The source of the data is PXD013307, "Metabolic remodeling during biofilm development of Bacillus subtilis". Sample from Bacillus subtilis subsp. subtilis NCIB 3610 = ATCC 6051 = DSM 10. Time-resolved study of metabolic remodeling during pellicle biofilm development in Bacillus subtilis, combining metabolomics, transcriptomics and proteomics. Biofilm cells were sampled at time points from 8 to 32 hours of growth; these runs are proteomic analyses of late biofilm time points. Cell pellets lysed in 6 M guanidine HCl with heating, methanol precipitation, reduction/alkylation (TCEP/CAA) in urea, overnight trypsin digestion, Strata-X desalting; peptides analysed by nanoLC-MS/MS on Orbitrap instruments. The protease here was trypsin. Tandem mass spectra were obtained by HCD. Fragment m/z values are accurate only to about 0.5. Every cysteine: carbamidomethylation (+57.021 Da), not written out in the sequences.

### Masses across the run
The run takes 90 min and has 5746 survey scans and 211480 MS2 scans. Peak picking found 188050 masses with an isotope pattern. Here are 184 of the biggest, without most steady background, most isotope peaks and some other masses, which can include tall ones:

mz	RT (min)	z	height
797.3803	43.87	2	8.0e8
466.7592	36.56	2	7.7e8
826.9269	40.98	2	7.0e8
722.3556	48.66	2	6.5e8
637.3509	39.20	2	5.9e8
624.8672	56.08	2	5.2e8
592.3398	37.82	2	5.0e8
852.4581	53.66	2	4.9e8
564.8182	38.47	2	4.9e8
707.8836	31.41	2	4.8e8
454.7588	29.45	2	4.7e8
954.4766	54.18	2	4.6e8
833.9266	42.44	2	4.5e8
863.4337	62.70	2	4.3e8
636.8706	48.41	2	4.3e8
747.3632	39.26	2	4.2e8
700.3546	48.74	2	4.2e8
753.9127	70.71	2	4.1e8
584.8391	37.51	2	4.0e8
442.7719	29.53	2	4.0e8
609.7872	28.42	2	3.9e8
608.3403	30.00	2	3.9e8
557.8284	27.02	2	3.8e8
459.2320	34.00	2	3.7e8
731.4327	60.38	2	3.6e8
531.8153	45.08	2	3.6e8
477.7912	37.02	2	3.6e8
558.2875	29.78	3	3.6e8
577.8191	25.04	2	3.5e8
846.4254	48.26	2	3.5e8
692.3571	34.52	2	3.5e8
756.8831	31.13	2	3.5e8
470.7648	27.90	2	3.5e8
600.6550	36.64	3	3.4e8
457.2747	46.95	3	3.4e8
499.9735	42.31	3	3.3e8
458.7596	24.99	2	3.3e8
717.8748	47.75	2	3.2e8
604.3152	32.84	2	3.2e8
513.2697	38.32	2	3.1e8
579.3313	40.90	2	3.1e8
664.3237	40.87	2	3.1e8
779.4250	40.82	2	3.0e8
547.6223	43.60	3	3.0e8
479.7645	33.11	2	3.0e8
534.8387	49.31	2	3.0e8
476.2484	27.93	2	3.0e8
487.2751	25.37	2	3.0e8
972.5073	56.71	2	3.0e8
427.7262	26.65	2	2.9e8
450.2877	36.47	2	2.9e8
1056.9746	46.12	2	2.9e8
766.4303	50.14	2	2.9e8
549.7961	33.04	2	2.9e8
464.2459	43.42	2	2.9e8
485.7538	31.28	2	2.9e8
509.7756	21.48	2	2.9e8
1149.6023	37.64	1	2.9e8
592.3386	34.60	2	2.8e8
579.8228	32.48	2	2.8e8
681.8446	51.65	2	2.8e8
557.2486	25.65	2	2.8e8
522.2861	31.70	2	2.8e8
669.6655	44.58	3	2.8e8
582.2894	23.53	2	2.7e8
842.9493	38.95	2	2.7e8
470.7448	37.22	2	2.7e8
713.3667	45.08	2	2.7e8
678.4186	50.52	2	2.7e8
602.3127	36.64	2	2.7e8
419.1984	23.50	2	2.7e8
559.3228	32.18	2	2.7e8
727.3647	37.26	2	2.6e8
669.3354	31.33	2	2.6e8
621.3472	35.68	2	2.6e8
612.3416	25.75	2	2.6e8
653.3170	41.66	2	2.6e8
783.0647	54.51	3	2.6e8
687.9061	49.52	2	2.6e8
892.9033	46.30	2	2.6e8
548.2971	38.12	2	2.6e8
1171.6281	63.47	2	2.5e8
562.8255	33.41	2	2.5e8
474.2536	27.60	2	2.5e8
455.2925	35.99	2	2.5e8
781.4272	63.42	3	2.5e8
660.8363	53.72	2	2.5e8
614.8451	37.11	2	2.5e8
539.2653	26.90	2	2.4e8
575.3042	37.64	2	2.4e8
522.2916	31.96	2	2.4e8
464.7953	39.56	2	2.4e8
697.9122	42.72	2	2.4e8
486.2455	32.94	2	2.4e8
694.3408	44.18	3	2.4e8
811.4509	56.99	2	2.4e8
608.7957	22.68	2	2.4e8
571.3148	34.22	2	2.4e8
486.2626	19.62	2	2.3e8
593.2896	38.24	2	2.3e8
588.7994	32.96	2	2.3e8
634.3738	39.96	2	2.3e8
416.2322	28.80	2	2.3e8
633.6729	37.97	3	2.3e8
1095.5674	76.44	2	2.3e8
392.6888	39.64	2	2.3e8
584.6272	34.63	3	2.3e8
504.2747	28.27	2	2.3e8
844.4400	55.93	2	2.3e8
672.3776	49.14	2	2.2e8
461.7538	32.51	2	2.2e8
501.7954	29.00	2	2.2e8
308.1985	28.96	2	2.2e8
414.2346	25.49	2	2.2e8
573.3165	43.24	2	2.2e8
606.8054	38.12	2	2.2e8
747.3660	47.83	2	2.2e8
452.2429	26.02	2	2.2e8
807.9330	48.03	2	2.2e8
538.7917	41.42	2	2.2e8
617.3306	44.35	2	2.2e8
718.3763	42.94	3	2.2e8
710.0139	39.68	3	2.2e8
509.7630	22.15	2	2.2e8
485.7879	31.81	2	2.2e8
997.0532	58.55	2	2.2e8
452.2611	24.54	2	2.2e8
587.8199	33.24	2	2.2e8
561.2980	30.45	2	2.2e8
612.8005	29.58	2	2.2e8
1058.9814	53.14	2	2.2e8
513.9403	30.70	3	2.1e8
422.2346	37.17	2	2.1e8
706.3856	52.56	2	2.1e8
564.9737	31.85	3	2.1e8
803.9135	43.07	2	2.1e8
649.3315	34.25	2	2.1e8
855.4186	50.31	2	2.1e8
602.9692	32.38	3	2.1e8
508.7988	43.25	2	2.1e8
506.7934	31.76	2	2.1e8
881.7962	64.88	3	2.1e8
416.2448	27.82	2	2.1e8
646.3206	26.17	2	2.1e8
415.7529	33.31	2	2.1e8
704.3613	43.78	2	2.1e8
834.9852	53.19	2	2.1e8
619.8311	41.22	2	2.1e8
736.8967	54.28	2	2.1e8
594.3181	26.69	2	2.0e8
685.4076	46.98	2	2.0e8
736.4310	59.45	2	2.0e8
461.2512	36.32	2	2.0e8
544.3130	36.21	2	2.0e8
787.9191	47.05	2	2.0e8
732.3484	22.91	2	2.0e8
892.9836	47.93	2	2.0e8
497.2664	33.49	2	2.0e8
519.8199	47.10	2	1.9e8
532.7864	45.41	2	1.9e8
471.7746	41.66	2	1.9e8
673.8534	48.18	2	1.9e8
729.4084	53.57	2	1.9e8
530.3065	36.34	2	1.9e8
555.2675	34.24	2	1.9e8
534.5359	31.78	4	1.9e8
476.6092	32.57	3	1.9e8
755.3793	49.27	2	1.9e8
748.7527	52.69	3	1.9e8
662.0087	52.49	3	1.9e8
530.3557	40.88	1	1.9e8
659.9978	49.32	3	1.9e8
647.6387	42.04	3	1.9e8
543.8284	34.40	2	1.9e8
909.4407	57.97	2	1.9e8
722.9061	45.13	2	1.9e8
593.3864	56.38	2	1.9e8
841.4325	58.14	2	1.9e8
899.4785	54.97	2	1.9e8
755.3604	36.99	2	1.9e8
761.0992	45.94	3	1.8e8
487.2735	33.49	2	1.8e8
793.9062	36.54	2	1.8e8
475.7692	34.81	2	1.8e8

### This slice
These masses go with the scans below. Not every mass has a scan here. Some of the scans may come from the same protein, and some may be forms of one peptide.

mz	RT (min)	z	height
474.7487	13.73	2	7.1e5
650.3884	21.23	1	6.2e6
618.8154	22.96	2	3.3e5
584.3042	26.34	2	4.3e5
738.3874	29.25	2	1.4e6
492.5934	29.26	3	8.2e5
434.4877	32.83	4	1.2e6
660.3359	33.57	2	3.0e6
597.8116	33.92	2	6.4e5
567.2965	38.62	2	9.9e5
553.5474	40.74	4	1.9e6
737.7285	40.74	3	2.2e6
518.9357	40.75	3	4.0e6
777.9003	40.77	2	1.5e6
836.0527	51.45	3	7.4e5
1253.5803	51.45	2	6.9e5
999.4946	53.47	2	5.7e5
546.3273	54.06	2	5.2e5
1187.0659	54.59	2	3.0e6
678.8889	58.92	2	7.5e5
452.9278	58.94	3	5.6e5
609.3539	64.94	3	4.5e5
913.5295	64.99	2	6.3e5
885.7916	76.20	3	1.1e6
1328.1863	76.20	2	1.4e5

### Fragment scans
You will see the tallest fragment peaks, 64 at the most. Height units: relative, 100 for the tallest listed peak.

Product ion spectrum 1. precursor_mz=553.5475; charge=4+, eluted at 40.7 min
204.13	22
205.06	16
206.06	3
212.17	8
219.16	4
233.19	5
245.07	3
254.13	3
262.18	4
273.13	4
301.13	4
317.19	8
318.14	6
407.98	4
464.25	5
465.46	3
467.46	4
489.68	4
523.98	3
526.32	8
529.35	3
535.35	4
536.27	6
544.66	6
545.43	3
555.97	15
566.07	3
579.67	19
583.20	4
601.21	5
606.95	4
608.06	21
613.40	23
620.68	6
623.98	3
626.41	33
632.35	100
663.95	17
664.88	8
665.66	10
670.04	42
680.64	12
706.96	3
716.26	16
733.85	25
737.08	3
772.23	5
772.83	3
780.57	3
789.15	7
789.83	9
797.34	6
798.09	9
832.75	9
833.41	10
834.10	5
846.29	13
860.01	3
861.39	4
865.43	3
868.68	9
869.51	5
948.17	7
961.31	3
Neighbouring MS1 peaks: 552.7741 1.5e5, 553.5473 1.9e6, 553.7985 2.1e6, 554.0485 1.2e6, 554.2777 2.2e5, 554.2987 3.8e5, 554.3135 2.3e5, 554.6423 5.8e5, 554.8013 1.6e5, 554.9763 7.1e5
Peptide call: GFIGTAAQHNPRPSELAFLGK
Certainty: near certain, 99%
Other candidates: none found
Labelled peaks: 204.13 y2, 317.19 y3, 464.25 y4, 529.35 b6-H2O, 535.35 y5, 555.97 y15³⁺, 579.67 y16³⁺, 608.06 y11²⁺, 613.40 y17³⁺, 632.35 y18³⁺ or b18³⁺, 670.04 y19³⁺ or b19³⁺, 733.85 y13²⁺, 833.41 y15²⁺, 868.68 y16²⁺

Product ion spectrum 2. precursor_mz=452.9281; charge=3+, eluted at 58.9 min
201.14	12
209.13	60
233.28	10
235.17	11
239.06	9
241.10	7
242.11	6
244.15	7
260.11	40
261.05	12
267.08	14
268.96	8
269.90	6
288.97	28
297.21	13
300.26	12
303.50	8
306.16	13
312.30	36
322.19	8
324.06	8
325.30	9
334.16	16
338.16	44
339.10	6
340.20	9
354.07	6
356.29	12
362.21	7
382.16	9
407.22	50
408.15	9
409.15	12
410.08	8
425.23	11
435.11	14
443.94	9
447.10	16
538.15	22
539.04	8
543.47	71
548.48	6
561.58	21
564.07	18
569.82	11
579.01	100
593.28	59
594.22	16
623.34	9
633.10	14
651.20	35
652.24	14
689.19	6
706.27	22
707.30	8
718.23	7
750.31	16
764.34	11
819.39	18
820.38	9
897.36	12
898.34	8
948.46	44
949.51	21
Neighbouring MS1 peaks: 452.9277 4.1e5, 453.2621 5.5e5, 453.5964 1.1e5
Peptide call: SIAHELLWFLK
Certainty: near certain, 99%
Other candidates: none found
Labelled peaks: 201.14 b2, 244.15 a3, 260.11 y2, 297.21 y4²⁺, 407.22 y3, 408.15 y3+i, 409.15 b4, 447.10 parent-H2O³⁺, 538.15 b5, 539.04 b5+i, 543.47 y8²⁺, 579.01 y9²⁺, 593.28 y4, 594.22 y4+i, 651.20 b6, 652.24 b6+i, 706.27 y5, 707.30 y5+i, 764.34 b7, 819.39 y6, 820.38 y6+i, 948.46 y7, 949.51 y7+i

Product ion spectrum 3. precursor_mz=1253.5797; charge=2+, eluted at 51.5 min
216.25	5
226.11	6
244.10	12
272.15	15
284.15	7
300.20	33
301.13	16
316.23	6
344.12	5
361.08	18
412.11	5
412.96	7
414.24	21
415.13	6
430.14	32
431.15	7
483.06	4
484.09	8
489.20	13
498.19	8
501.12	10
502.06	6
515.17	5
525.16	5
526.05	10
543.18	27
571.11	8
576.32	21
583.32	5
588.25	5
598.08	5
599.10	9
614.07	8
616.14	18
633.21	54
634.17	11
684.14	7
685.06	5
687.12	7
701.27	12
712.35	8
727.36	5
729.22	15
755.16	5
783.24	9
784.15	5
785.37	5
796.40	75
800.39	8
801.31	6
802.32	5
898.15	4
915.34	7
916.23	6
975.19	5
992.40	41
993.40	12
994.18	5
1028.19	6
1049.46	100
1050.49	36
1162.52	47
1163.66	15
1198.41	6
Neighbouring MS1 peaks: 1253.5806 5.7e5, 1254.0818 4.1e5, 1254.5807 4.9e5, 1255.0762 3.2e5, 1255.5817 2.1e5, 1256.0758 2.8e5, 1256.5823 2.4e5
Peptide call: IWNEWADENGELGPVYGSQWR
Certainty: near certain, 99%
Other candidates: none found
Labelled peaks: 272.15 a2, 300.20 b2, 344.12 y2-NH3, 361.08 y2, 414.24 b3, 415.13 b3+i, 489.20 y3, 515.17 a4, 525.16 b4-H2O, 526.05 b4-NH3, 543.18 b4, 576.32 y4, 616.14 y5-NH3, 633.21 y5, 634.17 y5+i, 701.27 a5, 712.35 b5-NH3, 729.22 b5, 783.24 b6-NH3, 784.15 b6-NH3+i, 796.40 y6, 800.39 b6, 915.34 b7, 992.40 y8, 993.40 y8+i, 1049.46 y9, 1050.49 y9+i, 1162.52 y10, 1163.66 y10+i, 1198.41 b10-NH3

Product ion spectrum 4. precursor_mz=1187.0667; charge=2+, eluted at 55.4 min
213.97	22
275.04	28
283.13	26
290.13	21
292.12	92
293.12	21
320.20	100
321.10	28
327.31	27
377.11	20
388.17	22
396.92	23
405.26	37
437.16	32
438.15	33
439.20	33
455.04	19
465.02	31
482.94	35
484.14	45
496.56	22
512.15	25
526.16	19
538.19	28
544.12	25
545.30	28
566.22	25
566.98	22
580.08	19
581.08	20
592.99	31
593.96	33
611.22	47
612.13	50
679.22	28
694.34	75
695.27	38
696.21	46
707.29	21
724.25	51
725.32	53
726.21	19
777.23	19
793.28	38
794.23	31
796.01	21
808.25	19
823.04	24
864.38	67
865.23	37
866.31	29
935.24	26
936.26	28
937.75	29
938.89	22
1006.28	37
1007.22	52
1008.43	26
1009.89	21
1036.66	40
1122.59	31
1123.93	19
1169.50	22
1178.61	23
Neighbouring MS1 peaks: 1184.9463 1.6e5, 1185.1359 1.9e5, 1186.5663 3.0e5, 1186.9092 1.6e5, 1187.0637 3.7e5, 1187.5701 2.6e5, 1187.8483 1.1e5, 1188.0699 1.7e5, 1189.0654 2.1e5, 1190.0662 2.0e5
Peptide call: unassigned

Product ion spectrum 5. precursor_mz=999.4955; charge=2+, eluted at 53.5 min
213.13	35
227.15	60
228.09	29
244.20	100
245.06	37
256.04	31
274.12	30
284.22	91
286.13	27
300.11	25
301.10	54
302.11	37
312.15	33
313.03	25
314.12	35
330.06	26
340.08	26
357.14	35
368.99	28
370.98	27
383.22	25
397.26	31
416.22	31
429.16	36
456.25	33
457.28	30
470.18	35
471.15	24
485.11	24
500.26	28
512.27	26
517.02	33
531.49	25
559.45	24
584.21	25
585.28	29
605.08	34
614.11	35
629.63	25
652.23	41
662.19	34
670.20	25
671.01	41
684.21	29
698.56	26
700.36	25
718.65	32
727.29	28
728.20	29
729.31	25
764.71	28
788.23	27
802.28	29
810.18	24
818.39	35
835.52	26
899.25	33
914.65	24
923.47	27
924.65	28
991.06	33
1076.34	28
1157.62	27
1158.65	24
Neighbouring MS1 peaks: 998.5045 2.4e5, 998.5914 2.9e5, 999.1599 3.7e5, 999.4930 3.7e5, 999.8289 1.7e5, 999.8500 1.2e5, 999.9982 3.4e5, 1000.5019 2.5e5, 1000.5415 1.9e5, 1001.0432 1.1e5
Peptide call: MGINTNPIDQDVDDILPK
Certainty: near certain, 99%
Other candidates: none found
Labelled peaks: 244.20 y2, 274.12 a3, 340.08 y3-NH3, 357.14 y3, 416.22 b4, 470.18 y4, 500.26 b5-NH3, 517.02 b5, 585.28 y5, 614.11 b6-NH3, 684.21 y12²⁺, 700.36 y6, 728.20 b7, 914.65 y8, 1157.62 y10, 1158.65 y10+i

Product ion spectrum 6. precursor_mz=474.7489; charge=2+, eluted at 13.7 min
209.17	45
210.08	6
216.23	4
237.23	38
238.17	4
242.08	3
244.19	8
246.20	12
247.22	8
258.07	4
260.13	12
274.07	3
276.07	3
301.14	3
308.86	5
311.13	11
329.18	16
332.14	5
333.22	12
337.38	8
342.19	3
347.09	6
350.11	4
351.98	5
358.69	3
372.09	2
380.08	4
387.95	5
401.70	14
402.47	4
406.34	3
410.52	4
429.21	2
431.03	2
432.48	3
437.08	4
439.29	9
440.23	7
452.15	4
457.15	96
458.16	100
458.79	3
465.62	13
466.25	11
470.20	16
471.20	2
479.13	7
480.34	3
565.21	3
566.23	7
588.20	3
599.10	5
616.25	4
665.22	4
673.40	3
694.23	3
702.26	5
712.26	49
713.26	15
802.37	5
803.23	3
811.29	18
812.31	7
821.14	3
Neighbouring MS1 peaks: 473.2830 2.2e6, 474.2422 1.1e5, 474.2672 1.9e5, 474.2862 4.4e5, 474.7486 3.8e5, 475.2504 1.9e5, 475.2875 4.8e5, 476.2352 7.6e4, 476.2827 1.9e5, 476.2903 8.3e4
Peptide call: HVLEHGEK
Certainty: near certain, 99%
Other candidates: none found
Labelled peaks: 209.17 a2, 237.23 b2, 258.07 y2-H2O, 276.07 y2, 332.14 b3-H2O, 333.22 y3, 350.11 b3, 401.70 b7²⁺, 452.15 y4-H2O, 465.62 parent-H2O²⁺, 470.20 y4, 471.20 y4+i, 479.13 b4, 616.25 b5, 673.40 b6, 694.23 y6-H2O, 712.26 y6, 713.26 y6+i, 802.37 b7, 803.23 b7+i, 811.29 y7, 812.31 y7+i

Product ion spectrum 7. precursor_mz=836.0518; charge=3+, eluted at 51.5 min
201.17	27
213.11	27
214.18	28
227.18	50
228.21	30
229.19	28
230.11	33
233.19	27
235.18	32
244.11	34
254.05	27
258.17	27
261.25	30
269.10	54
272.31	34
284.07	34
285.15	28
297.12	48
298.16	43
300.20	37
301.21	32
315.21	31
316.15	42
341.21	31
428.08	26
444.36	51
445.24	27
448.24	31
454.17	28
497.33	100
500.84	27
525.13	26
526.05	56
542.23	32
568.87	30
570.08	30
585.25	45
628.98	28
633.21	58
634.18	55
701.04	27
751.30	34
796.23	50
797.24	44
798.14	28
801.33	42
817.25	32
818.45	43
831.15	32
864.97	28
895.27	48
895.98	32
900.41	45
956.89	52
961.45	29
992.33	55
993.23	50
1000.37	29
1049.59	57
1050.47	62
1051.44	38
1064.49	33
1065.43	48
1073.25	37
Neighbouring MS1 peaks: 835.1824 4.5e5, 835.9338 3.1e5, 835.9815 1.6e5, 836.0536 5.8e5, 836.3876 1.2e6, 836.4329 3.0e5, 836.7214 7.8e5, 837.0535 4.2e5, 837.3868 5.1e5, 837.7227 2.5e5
Same neutral mass as scan 3, in a different charge state and at about the same time. The peaks in common include scan 3's b2, y5, y6, y8 and y9.
Peptide call: IWNEWADENGELGPVYGSQWR
Certainty: very likely, 90%
Other candidates: none found
Labelled peaks: 300.20 b2, 525.13 b4-H2O or y9²⁺, 633.21 y5, 796.23 y6, 895.27 y7, 992.33 y8, 1000.37 b18-H2O²⁺, 1049.59 y9, 1073.25 b19²⁺

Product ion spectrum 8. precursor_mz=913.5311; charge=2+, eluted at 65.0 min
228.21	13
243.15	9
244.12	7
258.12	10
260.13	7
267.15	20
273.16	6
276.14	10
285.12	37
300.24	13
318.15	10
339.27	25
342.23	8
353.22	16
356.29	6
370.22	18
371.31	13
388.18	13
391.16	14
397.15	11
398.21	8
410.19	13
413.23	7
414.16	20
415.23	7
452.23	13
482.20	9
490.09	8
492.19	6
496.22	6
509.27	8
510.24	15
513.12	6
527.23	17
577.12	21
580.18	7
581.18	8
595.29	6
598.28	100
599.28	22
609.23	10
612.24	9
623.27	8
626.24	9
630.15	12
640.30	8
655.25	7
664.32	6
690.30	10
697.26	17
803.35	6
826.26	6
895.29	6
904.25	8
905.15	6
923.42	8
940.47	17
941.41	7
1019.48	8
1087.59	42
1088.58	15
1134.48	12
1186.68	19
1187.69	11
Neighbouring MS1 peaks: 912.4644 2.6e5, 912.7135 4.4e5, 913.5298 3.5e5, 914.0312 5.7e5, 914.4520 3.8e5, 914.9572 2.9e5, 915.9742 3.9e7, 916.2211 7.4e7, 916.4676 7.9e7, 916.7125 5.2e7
Peptide call: INGLELVFNEVPIQLK
Certainty: very likely, 90%
Other candidates: none found
Labelled peaks: 228.21 b2, 243.15 y2-NH3, 260.13 y2, 267.15 b3-H2O, 285.12 b3, 370.22 a4 or y3-H2O, 388.18 y3, 398.21 b4, 509.27 b5-H2O, 510.24 b5-NH3, 527.23 b5, 598.28 y5, 599.28 y5+i, 612.24 a6, 623.27 b6-NH3, 640.30 b6, 923.42 y8-NH3, 940.47 y8, 941.41 y8+i, 1087.59 y9, 1088.58 y9+i, 1186.68 y10, 1187.69 y10+i

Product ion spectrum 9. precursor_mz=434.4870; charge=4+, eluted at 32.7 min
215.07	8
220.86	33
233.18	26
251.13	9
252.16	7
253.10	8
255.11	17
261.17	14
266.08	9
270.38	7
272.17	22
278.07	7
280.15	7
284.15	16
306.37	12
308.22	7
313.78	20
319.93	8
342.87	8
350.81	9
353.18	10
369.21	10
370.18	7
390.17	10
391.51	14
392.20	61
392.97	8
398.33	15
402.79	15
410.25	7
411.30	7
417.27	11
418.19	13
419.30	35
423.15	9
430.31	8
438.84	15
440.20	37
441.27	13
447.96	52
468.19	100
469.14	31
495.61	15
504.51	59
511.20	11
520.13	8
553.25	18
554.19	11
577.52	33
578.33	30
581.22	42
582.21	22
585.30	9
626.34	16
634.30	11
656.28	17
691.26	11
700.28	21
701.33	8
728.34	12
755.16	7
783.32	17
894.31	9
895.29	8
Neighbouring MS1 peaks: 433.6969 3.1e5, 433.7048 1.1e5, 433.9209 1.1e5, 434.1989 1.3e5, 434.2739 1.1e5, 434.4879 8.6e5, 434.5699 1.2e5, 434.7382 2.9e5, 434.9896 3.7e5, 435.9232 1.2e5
Peptide call: DRPVLFLGHDTSLHK
Certainty: toss-up, 50%
Other candidates: DRPVLFLGHDTSIHK, toss-up, 50%
I/L variants: identical fragment masses.
Labelled peaks, assuming the first: 266.08 y2-H2O, 272.17 b2, 284.15 y2, 350.81 y6²⁺, 369.21 b3, 410.25 y7-H2O²⁺, 419.30 y7²⁺, 447.96 y8²⁺, 468.19 b4, 469.14 b4+i, 504.51 y9²⁺, 553.25 a5, 577.52 y10²⁺, 581.22 b5, 582.21 b5+i, 585.30 y5, 626.34 b11²⁺, 634.30 y11²⁺, 700.28 y6, 701.33 y6+i, 728.34 b6, 894.31 y8

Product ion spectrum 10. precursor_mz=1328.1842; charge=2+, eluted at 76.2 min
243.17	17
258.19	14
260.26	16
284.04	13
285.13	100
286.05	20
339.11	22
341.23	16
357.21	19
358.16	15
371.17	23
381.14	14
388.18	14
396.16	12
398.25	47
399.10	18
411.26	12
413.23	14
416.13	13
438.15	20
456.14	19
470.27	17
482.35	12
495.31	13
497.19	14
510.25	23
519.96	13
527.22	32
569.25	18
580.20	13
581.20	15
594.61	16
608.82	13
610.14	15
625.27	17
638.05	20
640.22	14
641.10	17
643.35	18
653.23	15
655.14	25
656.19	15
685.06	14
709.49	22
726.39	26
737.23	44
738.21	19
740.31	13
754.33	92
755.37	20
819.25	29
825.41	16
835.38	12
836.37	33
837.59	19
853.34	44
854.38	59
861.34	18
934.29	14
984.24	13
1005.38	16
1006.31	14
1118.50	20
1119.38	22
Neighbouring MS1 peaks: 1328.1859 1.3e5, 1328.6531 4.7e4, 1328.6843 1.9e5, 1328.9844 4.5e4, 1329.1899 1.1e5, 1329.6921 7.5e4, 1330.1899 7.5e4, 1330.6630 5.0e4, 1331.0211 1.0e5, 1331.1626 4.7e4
Peptide call: NGLLEQVVPDQNVMLADWLEMLK
Certainty: near certain, 99%
Other candidates: none found
Labelled peaks: 260.26 y2, 285.13 b3, 381.14 b4-NH3, 398.25 b4, 510.25 b5-NH3, 527.22 b5, 655.14 b6, 726.39 a7, 737.23 b7-NH3, 738.21 b7-NH3+i, 754.33 b7, 755.37 b7+i, 819.25 y6, 825.41 a8, 835.38 b8-H2O, 836.37 b8-NH3, 853.34 b8, 934.29 y7, 1005.38 y8, 1118.50 y9

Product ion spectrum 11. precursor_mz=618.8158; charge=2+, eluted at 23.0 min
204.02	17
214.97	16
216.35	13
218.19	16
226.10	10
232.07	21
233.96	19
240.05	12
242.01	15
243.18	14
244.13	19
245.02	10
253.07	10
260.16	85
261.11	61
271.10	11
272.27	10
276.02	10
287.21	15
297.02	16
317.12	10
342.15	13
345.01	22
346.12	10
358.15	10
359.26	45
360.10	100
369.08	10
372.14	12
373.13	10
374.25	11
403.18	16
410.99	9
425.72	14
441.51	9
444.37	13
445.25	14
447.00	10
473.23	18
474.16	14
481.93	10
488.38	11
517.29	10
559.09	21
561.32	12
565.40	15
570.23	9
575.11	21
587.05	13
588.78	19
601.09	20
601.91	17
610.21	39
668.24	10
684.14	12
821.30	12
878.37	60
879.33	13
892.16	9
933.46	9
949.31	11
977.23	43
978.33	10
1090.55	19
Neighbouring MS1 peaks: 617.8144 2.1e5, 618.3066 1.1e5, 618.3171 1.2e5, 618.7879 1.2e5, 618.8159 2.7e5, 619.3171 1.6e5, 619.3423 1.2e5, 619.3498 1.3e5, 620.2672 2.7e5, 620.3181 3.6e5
Peptide call: FRGGDESEVLK
Certainty: near certain, 99%
Other candidates: none found
Labelled peaks: 260.16 y2, 287.21 b2-NH3, 359.26 y3, 488.38 y4, 610.21 parent-H2O²⁺, 878.37 b8, 879.33 b8+i, 933.46 y9, 977.23 b9, 978.33 b9+i, 1090.55 b10

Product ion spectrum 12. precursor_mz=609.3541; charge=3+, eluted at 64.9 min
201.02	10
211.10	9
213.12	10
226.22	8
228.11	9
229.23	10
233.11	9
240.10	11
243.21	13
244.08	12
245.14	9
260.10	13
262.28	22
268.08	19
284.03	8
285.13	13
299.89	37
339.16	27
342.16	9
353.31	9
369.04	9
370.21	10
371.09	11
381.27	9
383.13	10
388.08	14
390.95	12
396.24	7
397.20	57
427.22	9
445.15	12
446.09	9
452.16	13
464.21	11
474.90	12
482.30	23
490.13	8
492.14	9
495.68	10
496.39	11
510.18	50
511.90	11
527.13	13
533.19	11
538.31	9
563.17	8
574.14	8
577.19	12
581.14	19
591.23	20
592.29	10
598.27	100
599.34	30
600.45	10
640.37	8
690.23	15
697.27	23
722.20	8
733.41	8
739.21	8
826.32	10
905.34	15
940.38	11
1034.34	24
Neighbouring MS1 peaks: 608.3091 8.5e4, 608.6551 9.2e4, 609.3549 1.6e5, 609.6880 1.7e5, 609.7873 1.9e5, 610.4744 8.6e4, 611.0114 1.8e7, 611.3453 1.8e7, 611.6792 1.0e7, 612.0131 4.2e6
Same neutral mass as scan 8, in a different charge state and at about the same time. Recurring here: scan 8's b2, b3, b5, b6, y2, y3, y5 and y8.
Peptide call: INGLELVFNEVPIQLK
Certainty: near certain, 99%
Other candidates: none found
Labelled peaks: 228.11 b2, 260.10 y2, 285.13 b3, 299.89 y5²⁺, 371.09 y3-NH3, 388.08 y3, 510.18 b5-NH3, 527.13 b5, 598.27 y5, 599.34 y5+i, 640.37 b6, 697.27 y6, 826.32 y7, 940.38 y8

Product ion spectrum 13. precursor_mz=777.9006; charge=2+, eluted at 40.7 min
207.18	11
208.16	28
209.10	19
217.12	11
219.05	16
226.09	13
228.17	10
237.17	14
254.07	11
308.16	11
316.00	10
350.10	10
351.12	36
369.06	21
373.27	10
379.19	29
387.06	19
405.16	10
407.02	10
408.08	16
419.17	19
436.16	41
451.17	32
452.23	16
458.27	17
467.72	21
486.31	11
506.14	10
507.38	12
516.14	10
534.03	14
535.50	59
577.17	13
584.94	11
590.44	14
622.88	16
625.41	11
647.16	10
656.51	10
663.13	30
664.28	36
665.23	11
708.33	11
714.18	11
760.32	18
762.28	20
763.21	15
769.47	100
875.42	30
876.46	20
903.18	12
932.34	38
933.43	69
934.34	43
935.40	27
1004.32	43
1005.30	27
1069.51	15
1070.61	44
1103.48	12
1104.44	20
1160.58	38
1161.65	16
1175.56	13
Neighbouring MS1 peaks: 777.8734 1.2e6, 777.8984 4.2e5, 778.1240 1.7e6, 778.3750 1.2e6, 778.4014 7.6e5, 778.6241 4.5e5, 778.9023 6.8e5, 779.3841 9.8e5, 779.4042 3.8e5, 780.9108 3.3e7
Peptide call: EAADVHGLVPDYLR
Certainty: near certain, 99%
Other candidates: none found
Labelled peaks: 254.07 b3-H2O, 369.06 b4-H2O, 387.06 b4, 451.17 y3, 535.50 y9²⁺, 584.94 y10²⁺, 663.13 y5 or b7-NH3, 762.28 y6, 875.42 y7, 876.46 y7+i, 932.34 y8, 1069.51 y9, 1104.44 b11

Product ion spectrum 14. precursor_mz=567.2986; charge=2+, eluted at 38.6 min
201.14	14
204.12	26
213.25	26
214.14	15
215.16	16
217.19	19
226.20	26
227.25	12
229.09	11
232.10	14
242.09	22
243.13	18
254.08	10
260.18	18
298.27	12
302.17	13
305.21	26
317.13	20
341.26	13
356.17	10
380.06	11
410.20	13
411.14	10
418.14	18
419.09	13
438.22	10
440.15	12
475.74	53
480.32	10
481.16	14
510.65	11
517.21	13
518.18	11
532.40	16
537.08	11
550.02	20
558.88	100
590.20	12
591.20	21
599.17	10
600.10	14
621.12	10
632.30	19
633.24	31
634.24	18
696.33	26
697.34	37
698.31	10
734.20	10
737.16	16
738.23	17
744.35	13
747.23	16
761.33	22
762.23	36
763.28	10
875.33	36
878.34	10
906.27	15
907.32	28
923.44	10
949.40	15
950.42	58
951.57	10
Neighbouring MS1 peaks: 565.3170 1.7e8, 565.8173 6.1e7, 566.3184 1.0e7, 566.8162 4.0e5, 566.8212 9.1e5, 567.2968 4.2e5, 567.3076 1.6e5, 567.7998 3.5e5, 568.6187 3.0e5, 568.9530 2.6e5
Peptide call: QMIEDVLGTK
Certainty: near certain, 99%
Other candidates: none found
Labelled peaks: 232.10 a2, 242.09 b2-H2O, 260.18 b2, 305.21 y3, 356.17 b3-NH3, 418.14 y4, 517.21 y5, 599.17 b5-H2O, 600.10 b5-NH3, 632.30 y6, 761.33 y7

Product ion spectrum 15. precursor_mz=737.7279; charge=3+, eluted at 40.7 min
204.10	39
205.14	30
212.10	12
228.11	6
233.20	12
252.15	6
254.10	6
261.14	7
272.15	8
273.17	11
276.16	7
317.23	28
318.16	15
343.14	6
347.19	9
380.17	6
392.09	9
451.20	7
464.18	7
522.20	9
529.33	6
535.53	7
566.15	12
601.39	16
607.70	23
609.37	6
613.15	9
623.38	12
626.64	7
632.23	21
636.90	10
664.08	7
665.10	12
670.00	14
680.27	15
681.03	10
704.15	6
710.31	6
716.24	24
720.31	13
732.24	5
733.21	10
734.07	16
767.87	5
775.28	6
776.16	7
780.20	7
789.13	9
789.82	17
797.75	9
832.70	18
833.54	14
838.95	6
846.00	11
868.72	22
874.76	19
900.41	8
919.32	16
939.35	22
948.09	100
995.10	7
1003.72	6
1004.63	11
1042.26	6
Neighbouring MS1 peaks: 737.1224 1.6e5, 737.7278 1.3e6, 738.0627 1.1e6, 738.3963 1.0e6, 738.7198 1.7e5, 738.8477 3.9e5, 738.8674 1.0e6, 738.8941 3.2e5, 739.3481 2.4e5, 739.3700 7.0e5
Same neutral mass as scan 1, at another charge and at about the same time. Recurring here: that scan's y2, y3, y4, y16²⁺ and y17³⁺.
Peptide call: GFIGTAAQHNPRPSELAFLGK
Certainty: near certain, 99%
Other candidates: none found
Labelled peaks: 204.10 y2, 317.23 y3, 347.19 a4, 464.18 y4, 522.20 b15³⁺, 529.33 b6-H2O, 613.15 y17³⁺, 665.10 y12²⁺, 670.00 y19³⁺ or b19³⁺, 797.75 y14²⁺, 838.95 b16²⁺, 868.72 y16²⁺, 874.76 b17²⁺, 919.32 y17²⁺

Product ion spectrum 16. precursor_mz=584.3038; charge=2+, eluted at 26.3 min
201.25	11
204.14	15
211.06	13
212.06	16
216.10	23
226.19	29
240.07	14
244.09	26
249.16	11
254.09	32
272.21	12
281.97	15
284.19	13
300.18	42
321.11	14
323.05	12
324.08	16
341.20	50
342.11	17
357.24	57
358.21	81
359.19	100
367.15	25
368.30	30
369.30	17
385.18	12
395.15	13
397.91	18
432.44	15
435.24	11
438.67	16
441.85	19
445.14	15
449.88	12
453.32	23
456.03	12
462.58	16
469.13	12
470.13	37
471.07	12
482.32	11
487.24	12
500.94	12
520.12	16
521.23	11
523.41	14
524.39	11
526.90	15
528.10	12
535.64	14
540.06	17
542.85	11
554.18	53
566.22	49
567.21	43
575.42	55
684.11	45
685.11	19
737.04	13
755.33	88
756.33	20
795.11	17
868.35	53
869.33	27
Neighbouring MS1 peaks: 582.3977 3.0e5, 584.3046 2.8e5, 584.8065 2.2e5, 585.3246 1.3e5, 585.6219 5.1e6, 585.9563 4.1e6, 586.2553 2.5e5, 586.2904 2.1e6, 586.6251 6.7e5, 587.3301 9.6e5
Peptide call: EGILAVDEHGK
Certainty: near certain, 99%
Other candidates: none found
Labelled peaks: 204.14 y2, 272.21 a3, 281.97 b3-H2O, 300.18 b3, 323.05 y3-H2O, 324.08 y3-NH3, 341.20 y3, 385.18 a4, 395.15 b4-H2O, 470.13 y4, 471.07 y4+i, 575.42 parent-H2O²⁺, 684.11 y6, 685.11 y6+i, 755.33 y7, 756.33 y7+i, 868.35 y8, 869.33 y8+i

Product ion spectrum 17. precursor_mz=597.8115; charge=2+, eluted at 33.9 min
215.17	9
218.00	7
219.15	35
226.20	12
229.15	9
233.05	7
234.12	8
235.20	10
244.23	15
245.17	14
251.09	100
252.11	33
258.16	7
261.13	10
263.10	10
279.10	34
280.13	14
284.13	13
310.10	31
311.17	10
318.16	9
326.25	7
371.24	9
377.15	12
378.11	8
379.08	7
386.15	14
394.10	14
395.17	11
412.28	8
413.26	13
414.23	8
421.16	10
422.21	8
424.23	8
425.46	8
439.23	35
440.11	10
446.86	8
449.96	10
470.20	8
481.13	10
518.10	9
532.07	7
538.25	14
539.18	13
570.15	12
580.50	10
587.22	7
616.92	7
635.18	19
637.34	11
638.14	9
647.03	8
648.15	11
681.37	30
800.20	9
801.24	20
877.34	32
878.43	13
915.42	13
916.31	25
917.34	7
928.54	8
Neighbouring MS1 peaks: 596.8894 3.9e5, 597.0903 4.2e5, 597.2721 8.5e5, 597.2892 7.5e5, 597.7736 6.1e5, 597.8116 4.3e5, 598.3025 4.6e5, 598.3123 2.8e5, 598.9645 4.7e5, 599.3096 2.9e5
Peptide call: AFVPVYAENGK
Certainty: near certain, 99%
Other candidates: none found
Labelled peaks: 219.15 b2, 318.16 y3 or b3, 439.23 y8²⁺, 518.10 y5, 681.37 y6, 877.34 y8, 878.43 y8+i

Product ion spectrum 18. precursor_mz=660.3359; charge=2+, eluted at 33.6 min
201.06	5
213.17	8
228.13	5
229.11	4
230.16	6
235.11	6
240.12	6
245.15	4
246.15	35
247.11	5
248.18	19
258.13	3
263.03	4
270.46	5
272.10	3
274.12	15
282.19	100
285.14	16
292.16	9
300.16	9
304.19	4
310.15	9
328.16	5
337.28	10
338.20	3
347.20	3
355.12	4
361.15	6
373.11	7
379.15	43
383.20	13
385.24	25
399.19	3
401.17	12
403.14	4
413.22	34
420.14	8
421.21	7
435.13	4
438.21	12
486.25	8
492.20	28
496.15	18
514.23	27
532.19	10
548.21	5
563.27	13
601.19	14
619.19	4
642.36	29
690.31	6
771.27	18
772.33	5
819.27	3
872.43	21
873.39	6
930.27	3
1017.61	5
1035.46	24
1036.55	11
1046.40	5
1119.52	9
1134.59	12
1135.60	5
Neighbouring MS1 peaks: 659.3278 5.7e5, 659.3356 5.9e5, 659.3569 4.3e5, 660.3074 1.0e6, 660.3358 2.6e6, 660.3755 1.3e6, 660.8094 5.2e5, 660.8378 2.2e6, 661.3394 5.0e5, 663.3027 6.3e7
Peptide call: GQVYTGLYQYK
Certainty: very likely, 90%
Other candidates: none found
Labelled peaks: 285.14 b3, 292.16 y2-H2O, 310.15 y2, 420.14 a4 or y3-H2O, 438.21 y3, 532.19 b5-NH3, 601.19 y4, 771.27 y6, 772.33 y6+i, 872.43 y7, 873.39 y7+i, 1017.61 y8-H2O, 1035.46 y8, 1036.55 y8+i, 1134.59 y9, 1135.60 y9+i

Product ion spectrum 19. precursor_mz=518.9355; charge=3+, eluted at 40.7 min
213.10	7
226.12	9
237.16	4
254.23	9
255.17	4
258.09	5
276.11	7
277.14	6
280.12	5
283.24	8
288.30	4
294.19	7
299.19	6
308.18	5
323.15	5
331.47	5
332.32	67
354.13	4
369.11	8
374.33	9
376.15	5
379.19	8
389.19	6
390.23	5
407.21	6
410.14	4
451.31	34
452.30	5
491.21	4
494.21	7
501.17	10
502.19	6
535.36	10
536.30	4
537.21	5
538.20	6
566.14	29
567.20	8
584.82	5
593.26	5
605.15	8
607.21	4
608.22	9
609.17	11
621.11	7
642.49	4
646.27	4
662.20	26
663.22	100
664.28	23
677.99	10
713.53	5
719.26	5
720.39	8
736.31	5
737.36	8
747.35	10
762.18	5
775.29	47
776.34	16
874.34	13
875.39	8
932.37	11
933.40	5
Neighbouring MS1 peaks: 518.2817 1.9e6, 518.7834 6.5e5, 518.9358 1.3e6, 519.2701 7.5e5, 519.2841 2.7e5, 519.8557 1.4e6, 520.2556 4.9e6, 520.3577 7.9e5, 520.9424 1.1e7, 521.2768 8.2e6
The same neutral mass as scan 13, at another charge and at about the same time. Shared peaks include that scan's y3, y8, y9²⁺ and y10²⁺.
Peptide call: EAADVHGLVPDYLR
Certainty: near certain, 99%
Other candidates: none found
Labelled peaks: 226.12 y3²⁺, 332.32 y5²⁺, 369.11 b4-H2O, 451.31 y3, 452.30 y3+i, 535.36 y9²⁺, 566.14 y4, 567.20 y4+i, 584.82 y10²⁺, 605.15 b6-H2O, 662.20 b7-H2O, 663.22 y5, 664.28 y5+i, 677.99 y12²⁺, 775.29 b8-H2O, 776.34 b8-H2O+i, 874.34 b9-H2O, 932.37 y8, 933.40 y8+i

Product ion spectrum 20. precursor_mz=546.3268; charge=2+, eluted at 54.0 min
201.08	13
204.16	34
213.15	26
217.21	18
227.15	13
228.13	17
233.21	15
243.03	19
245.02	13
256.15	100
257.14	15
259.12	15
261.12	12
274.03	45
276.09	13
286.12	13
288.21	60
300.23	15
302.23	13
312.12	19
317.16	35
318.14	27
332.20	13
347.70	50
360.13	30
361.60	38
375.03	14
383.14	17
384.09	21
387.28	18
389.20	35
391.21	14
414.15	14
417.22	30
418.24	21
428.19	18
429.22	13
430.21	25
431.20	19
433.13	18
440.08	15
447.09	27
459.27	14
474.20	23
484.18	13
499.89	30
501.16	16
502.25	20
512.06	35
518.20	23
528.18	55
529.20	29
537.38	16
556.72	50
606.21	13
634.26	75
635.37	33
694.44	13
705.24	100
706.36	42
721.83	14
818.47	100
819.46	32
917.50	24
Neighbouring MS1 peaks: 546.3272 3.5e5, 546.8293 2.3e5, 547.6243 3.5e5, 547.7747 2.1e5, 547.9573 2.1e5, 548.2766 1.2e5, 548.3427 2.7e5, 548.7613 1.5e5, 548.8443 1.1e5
Peptide call: SSVLAGFLLGK
Certainty: near certain, 99%
Other candidates: none found
Labelled peaks: 204.16 y2, 274.03 b3, 317.16 y3, 387.28 b4, 430.21 y4, 440.08 b5-H2O, 459.27 y9²⁺, 537.38 parent-H2O²⁺, 634.26 y6, 635.37 y6+i, 705.24 y7, 706.36 y7+i, 818.47 y8, 819.46 y8+i, 917.50 y9

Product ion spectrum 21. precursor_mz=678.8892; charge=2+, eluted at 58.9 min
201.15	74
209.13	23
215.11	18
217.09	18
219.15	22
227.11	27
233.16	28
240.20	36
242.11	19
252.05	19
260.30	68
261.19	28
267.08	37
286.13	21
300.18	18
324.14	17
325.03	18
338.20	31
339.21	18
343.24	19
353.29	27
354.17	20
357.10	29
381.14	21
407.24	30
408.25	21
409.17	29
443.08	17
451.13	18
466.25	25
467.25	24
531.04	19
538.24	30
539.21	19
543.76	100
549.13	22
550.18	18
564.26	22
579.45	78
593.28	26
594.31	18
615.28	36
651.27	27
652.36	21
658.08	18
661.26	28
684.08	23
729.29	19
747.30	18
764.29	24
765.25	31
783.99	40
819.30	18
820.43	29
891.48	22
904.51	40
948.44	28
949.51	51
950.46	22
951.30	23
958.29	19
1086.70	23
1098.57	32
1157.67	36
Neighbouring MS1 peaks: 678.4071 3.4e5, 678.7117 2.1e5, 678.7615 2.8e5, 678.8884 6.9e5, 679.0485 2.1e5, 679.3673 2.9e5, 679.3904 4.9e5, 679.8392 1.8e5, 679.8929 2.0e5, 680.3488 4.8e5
The same neutral mass as scan 2, at another charge and at about the same time. Shared peaks include that scan's b5, b6, b7, y2, y3, y4, y7 and y8²⁺.
Peptide call: SIAHELLWFLK
Certainty: near certain, 99%
Other candidates: none found
Labelled peaks: 201.15 b2, 242.11 y2-H2O, 260.30 y2, 381.14 a4, 407.24 y3, 409.17 b4, 538.24 b5, 543.76 y8²⁺, 593.28 y4, 651.27 b6, 764.29 b7, 948.44 y7

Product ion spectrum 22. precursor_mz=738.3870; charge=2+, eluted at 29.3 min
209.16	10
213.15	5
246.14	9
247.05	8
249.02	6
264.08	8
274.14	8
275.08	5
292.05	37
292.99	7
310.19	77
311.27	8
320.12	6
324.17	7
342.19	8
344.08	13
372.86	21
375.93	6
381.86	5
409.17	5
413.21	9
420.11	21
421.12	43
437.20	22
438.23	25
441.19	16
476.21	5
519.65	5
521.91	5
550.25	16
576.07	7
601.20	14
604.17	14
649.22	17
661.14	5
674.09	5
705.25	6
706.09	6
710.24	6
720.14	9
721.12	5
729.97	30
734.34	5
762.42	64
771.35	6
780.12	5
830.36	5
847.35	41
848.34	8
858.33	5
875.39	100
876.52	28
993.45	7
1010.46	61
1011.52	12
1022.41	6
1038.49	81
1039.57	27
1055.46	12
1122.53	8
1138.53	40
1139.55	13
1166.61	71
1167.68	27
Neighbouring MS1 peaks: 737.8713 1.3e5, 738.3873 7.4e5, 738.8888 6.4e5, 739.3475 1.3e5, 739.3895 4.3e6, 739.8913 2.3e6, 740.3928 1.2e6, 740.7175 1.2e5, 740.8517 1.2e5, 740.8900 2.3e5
Against scan 18, the neutral mass is about 156.10 Da heavier. Recurring here: scan 18's y2, y3, y4 and y6. Moved by the same mass: scan 18's b3 to 441.19 (b4 here).
Peptide call: RGQVYTGLYQYK
Certainty: near certain, 99%
Other candidates: none found
Labelled peaks: 292.05 y2-H2O, 310.19 y2, 324.17 b3-H2O, 342.19 b3, 413.21 a4, 420.11 y3-H2O, 421.12 y3-NH3, 437.20 y7²⁺, 438.23 y3, 441.19 b4, 601.20 y4, 604.17 b5, 705.25 b6, 734.34 a7, 762.42 b7, 771.35 y6, 858.33 b8-NH3, 875.39 b8, 876.52 b8+i, 1038.49 b9, 1039.57 b9+i, 1166.61 b10, 1167.68 b10+i

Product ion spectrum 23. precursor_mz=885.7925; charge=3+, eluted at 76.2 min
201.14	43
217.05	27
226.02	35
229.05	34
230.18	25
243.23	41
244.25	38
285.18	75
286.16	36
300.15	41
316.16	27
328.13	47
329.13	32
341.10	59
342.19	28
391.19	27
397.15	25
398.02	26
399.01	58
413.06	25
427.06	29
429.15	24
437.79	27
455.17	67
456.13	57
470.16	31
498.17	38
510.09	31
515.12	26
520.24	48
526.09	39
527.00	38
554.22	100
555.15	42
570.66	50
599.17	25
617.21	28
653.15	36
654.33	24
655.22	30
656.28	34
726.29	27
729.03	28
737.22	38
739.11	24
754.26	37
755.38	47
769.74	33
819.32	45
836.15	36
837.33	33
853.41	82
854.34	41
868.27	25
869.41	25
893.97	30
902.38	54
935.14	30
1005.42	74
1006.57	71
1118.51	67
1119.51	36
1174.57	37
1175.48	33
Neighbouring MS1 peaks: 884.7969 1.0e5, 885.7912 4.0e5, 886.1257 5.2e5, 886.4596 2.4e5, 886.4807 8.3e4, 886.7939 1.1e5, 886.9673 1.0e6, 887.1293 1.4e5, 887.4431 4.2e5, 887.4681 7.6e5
Same neutral mass as scan 10, at another charge and at about the same time. The peaks in common include scan 10's b3, b6, b7, y6, y8 and y9.
Peptide call: NGLLEQVVPDQNVMLADWLEMLK
Certainty: near certain, 99%
Other candidates: none found
Labelled peaks: 285.18 b3, 391.19 y3, 520.24 y4, 655.22 b6, 726.29 a7, 754.26 b7, 769.74 b14²⁺, 819.32 y6, 853.41 b8 or y14²⁺, 902.38 y15²⁺, 1005.42 y8, 1118.51 y9, 1119.51 y9+i

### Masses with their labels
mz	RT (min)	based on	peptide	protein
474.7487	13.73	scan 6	HVLEHGEK	thyA2
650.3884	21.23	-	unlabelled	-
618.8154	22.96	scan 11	FRGGDESEVLK	malK
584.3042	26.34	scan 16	EGILAVDEHGK	malK
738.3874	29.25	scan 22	RGQVYTGLYQYK	tsaB
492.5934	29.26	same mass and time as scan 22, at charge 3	RGQVYTGLYQYK	tsaB
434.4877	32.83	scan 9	DRPVLFLGHDTSLHK (I or L uncertain)	tsaB
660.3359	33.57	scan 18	GQVYTGLYQYK	tsaB
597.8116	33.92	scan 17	AFVPVYAENGK	malK
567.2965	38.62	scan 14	QMIEDVLGTK	tsaB
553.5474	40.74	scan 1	GFIGTAAQHNPRPSELAFLGK	tsaB
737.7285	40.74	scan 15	GFIGTAAQHNPRPSELAFLGK	tsaB
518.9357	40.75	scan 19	EAADVHGLVPDYLR	tsaB
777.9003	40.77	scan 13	EAADVHGLVPDYLR	tsaB
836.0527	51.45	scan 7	IWNEWADENGELGPVYGSQWR	thyA2
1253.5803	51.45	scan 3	IWNEWADENGELGPVYGSQWR	thyA2
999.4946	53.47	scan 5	MGINTNPIDQDVDDILPK	malK
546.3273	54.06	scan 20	SSVLAGFLLGK	malK
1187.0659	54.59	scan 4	unlabelled	-
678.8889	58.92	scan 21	SIAHELLWFLK	thyA2
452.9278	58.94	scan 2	SIAHELLWFLK	thyA2
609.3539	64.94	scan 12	INGLELVFNEVPIQLK	malK
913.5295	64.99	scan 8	INGLELVFNEVPIQLK	malK
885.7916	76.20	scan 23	NGLLEQVVPDQNVMLADWLEMLK	tsaB
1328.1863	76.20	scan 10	NGLLEQVVPDQNVMLADWLEMLK	tsaB

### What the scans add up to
- Scans 1, 9, 10, 13, 14, 15, 18, 19, 22 and 23: 7 peptides of tRNA threonylcarbamoyladenosine biosynthesis protein TsaB (tsaB, O05516). These scans cover residues 118-152, 155-200 and 203-216 of its 229 residues.
- Scans 2, 3, 6, 7 and 21: 3 peptides of Thymidylate synthase 2 (thyA2, P11044). These scans cover residues 10-17, 54-64 and 79-99 of its 264 residues.
- Scans 5, 8, 11, 12, 16, 17 and 20: 6 peptides of Sensor histidine kinase MalK (malK, O05250). These scans cover residues 110-120, 138-148, 223-233, 248-265, 285-300 and 383-393 of its 533 residues.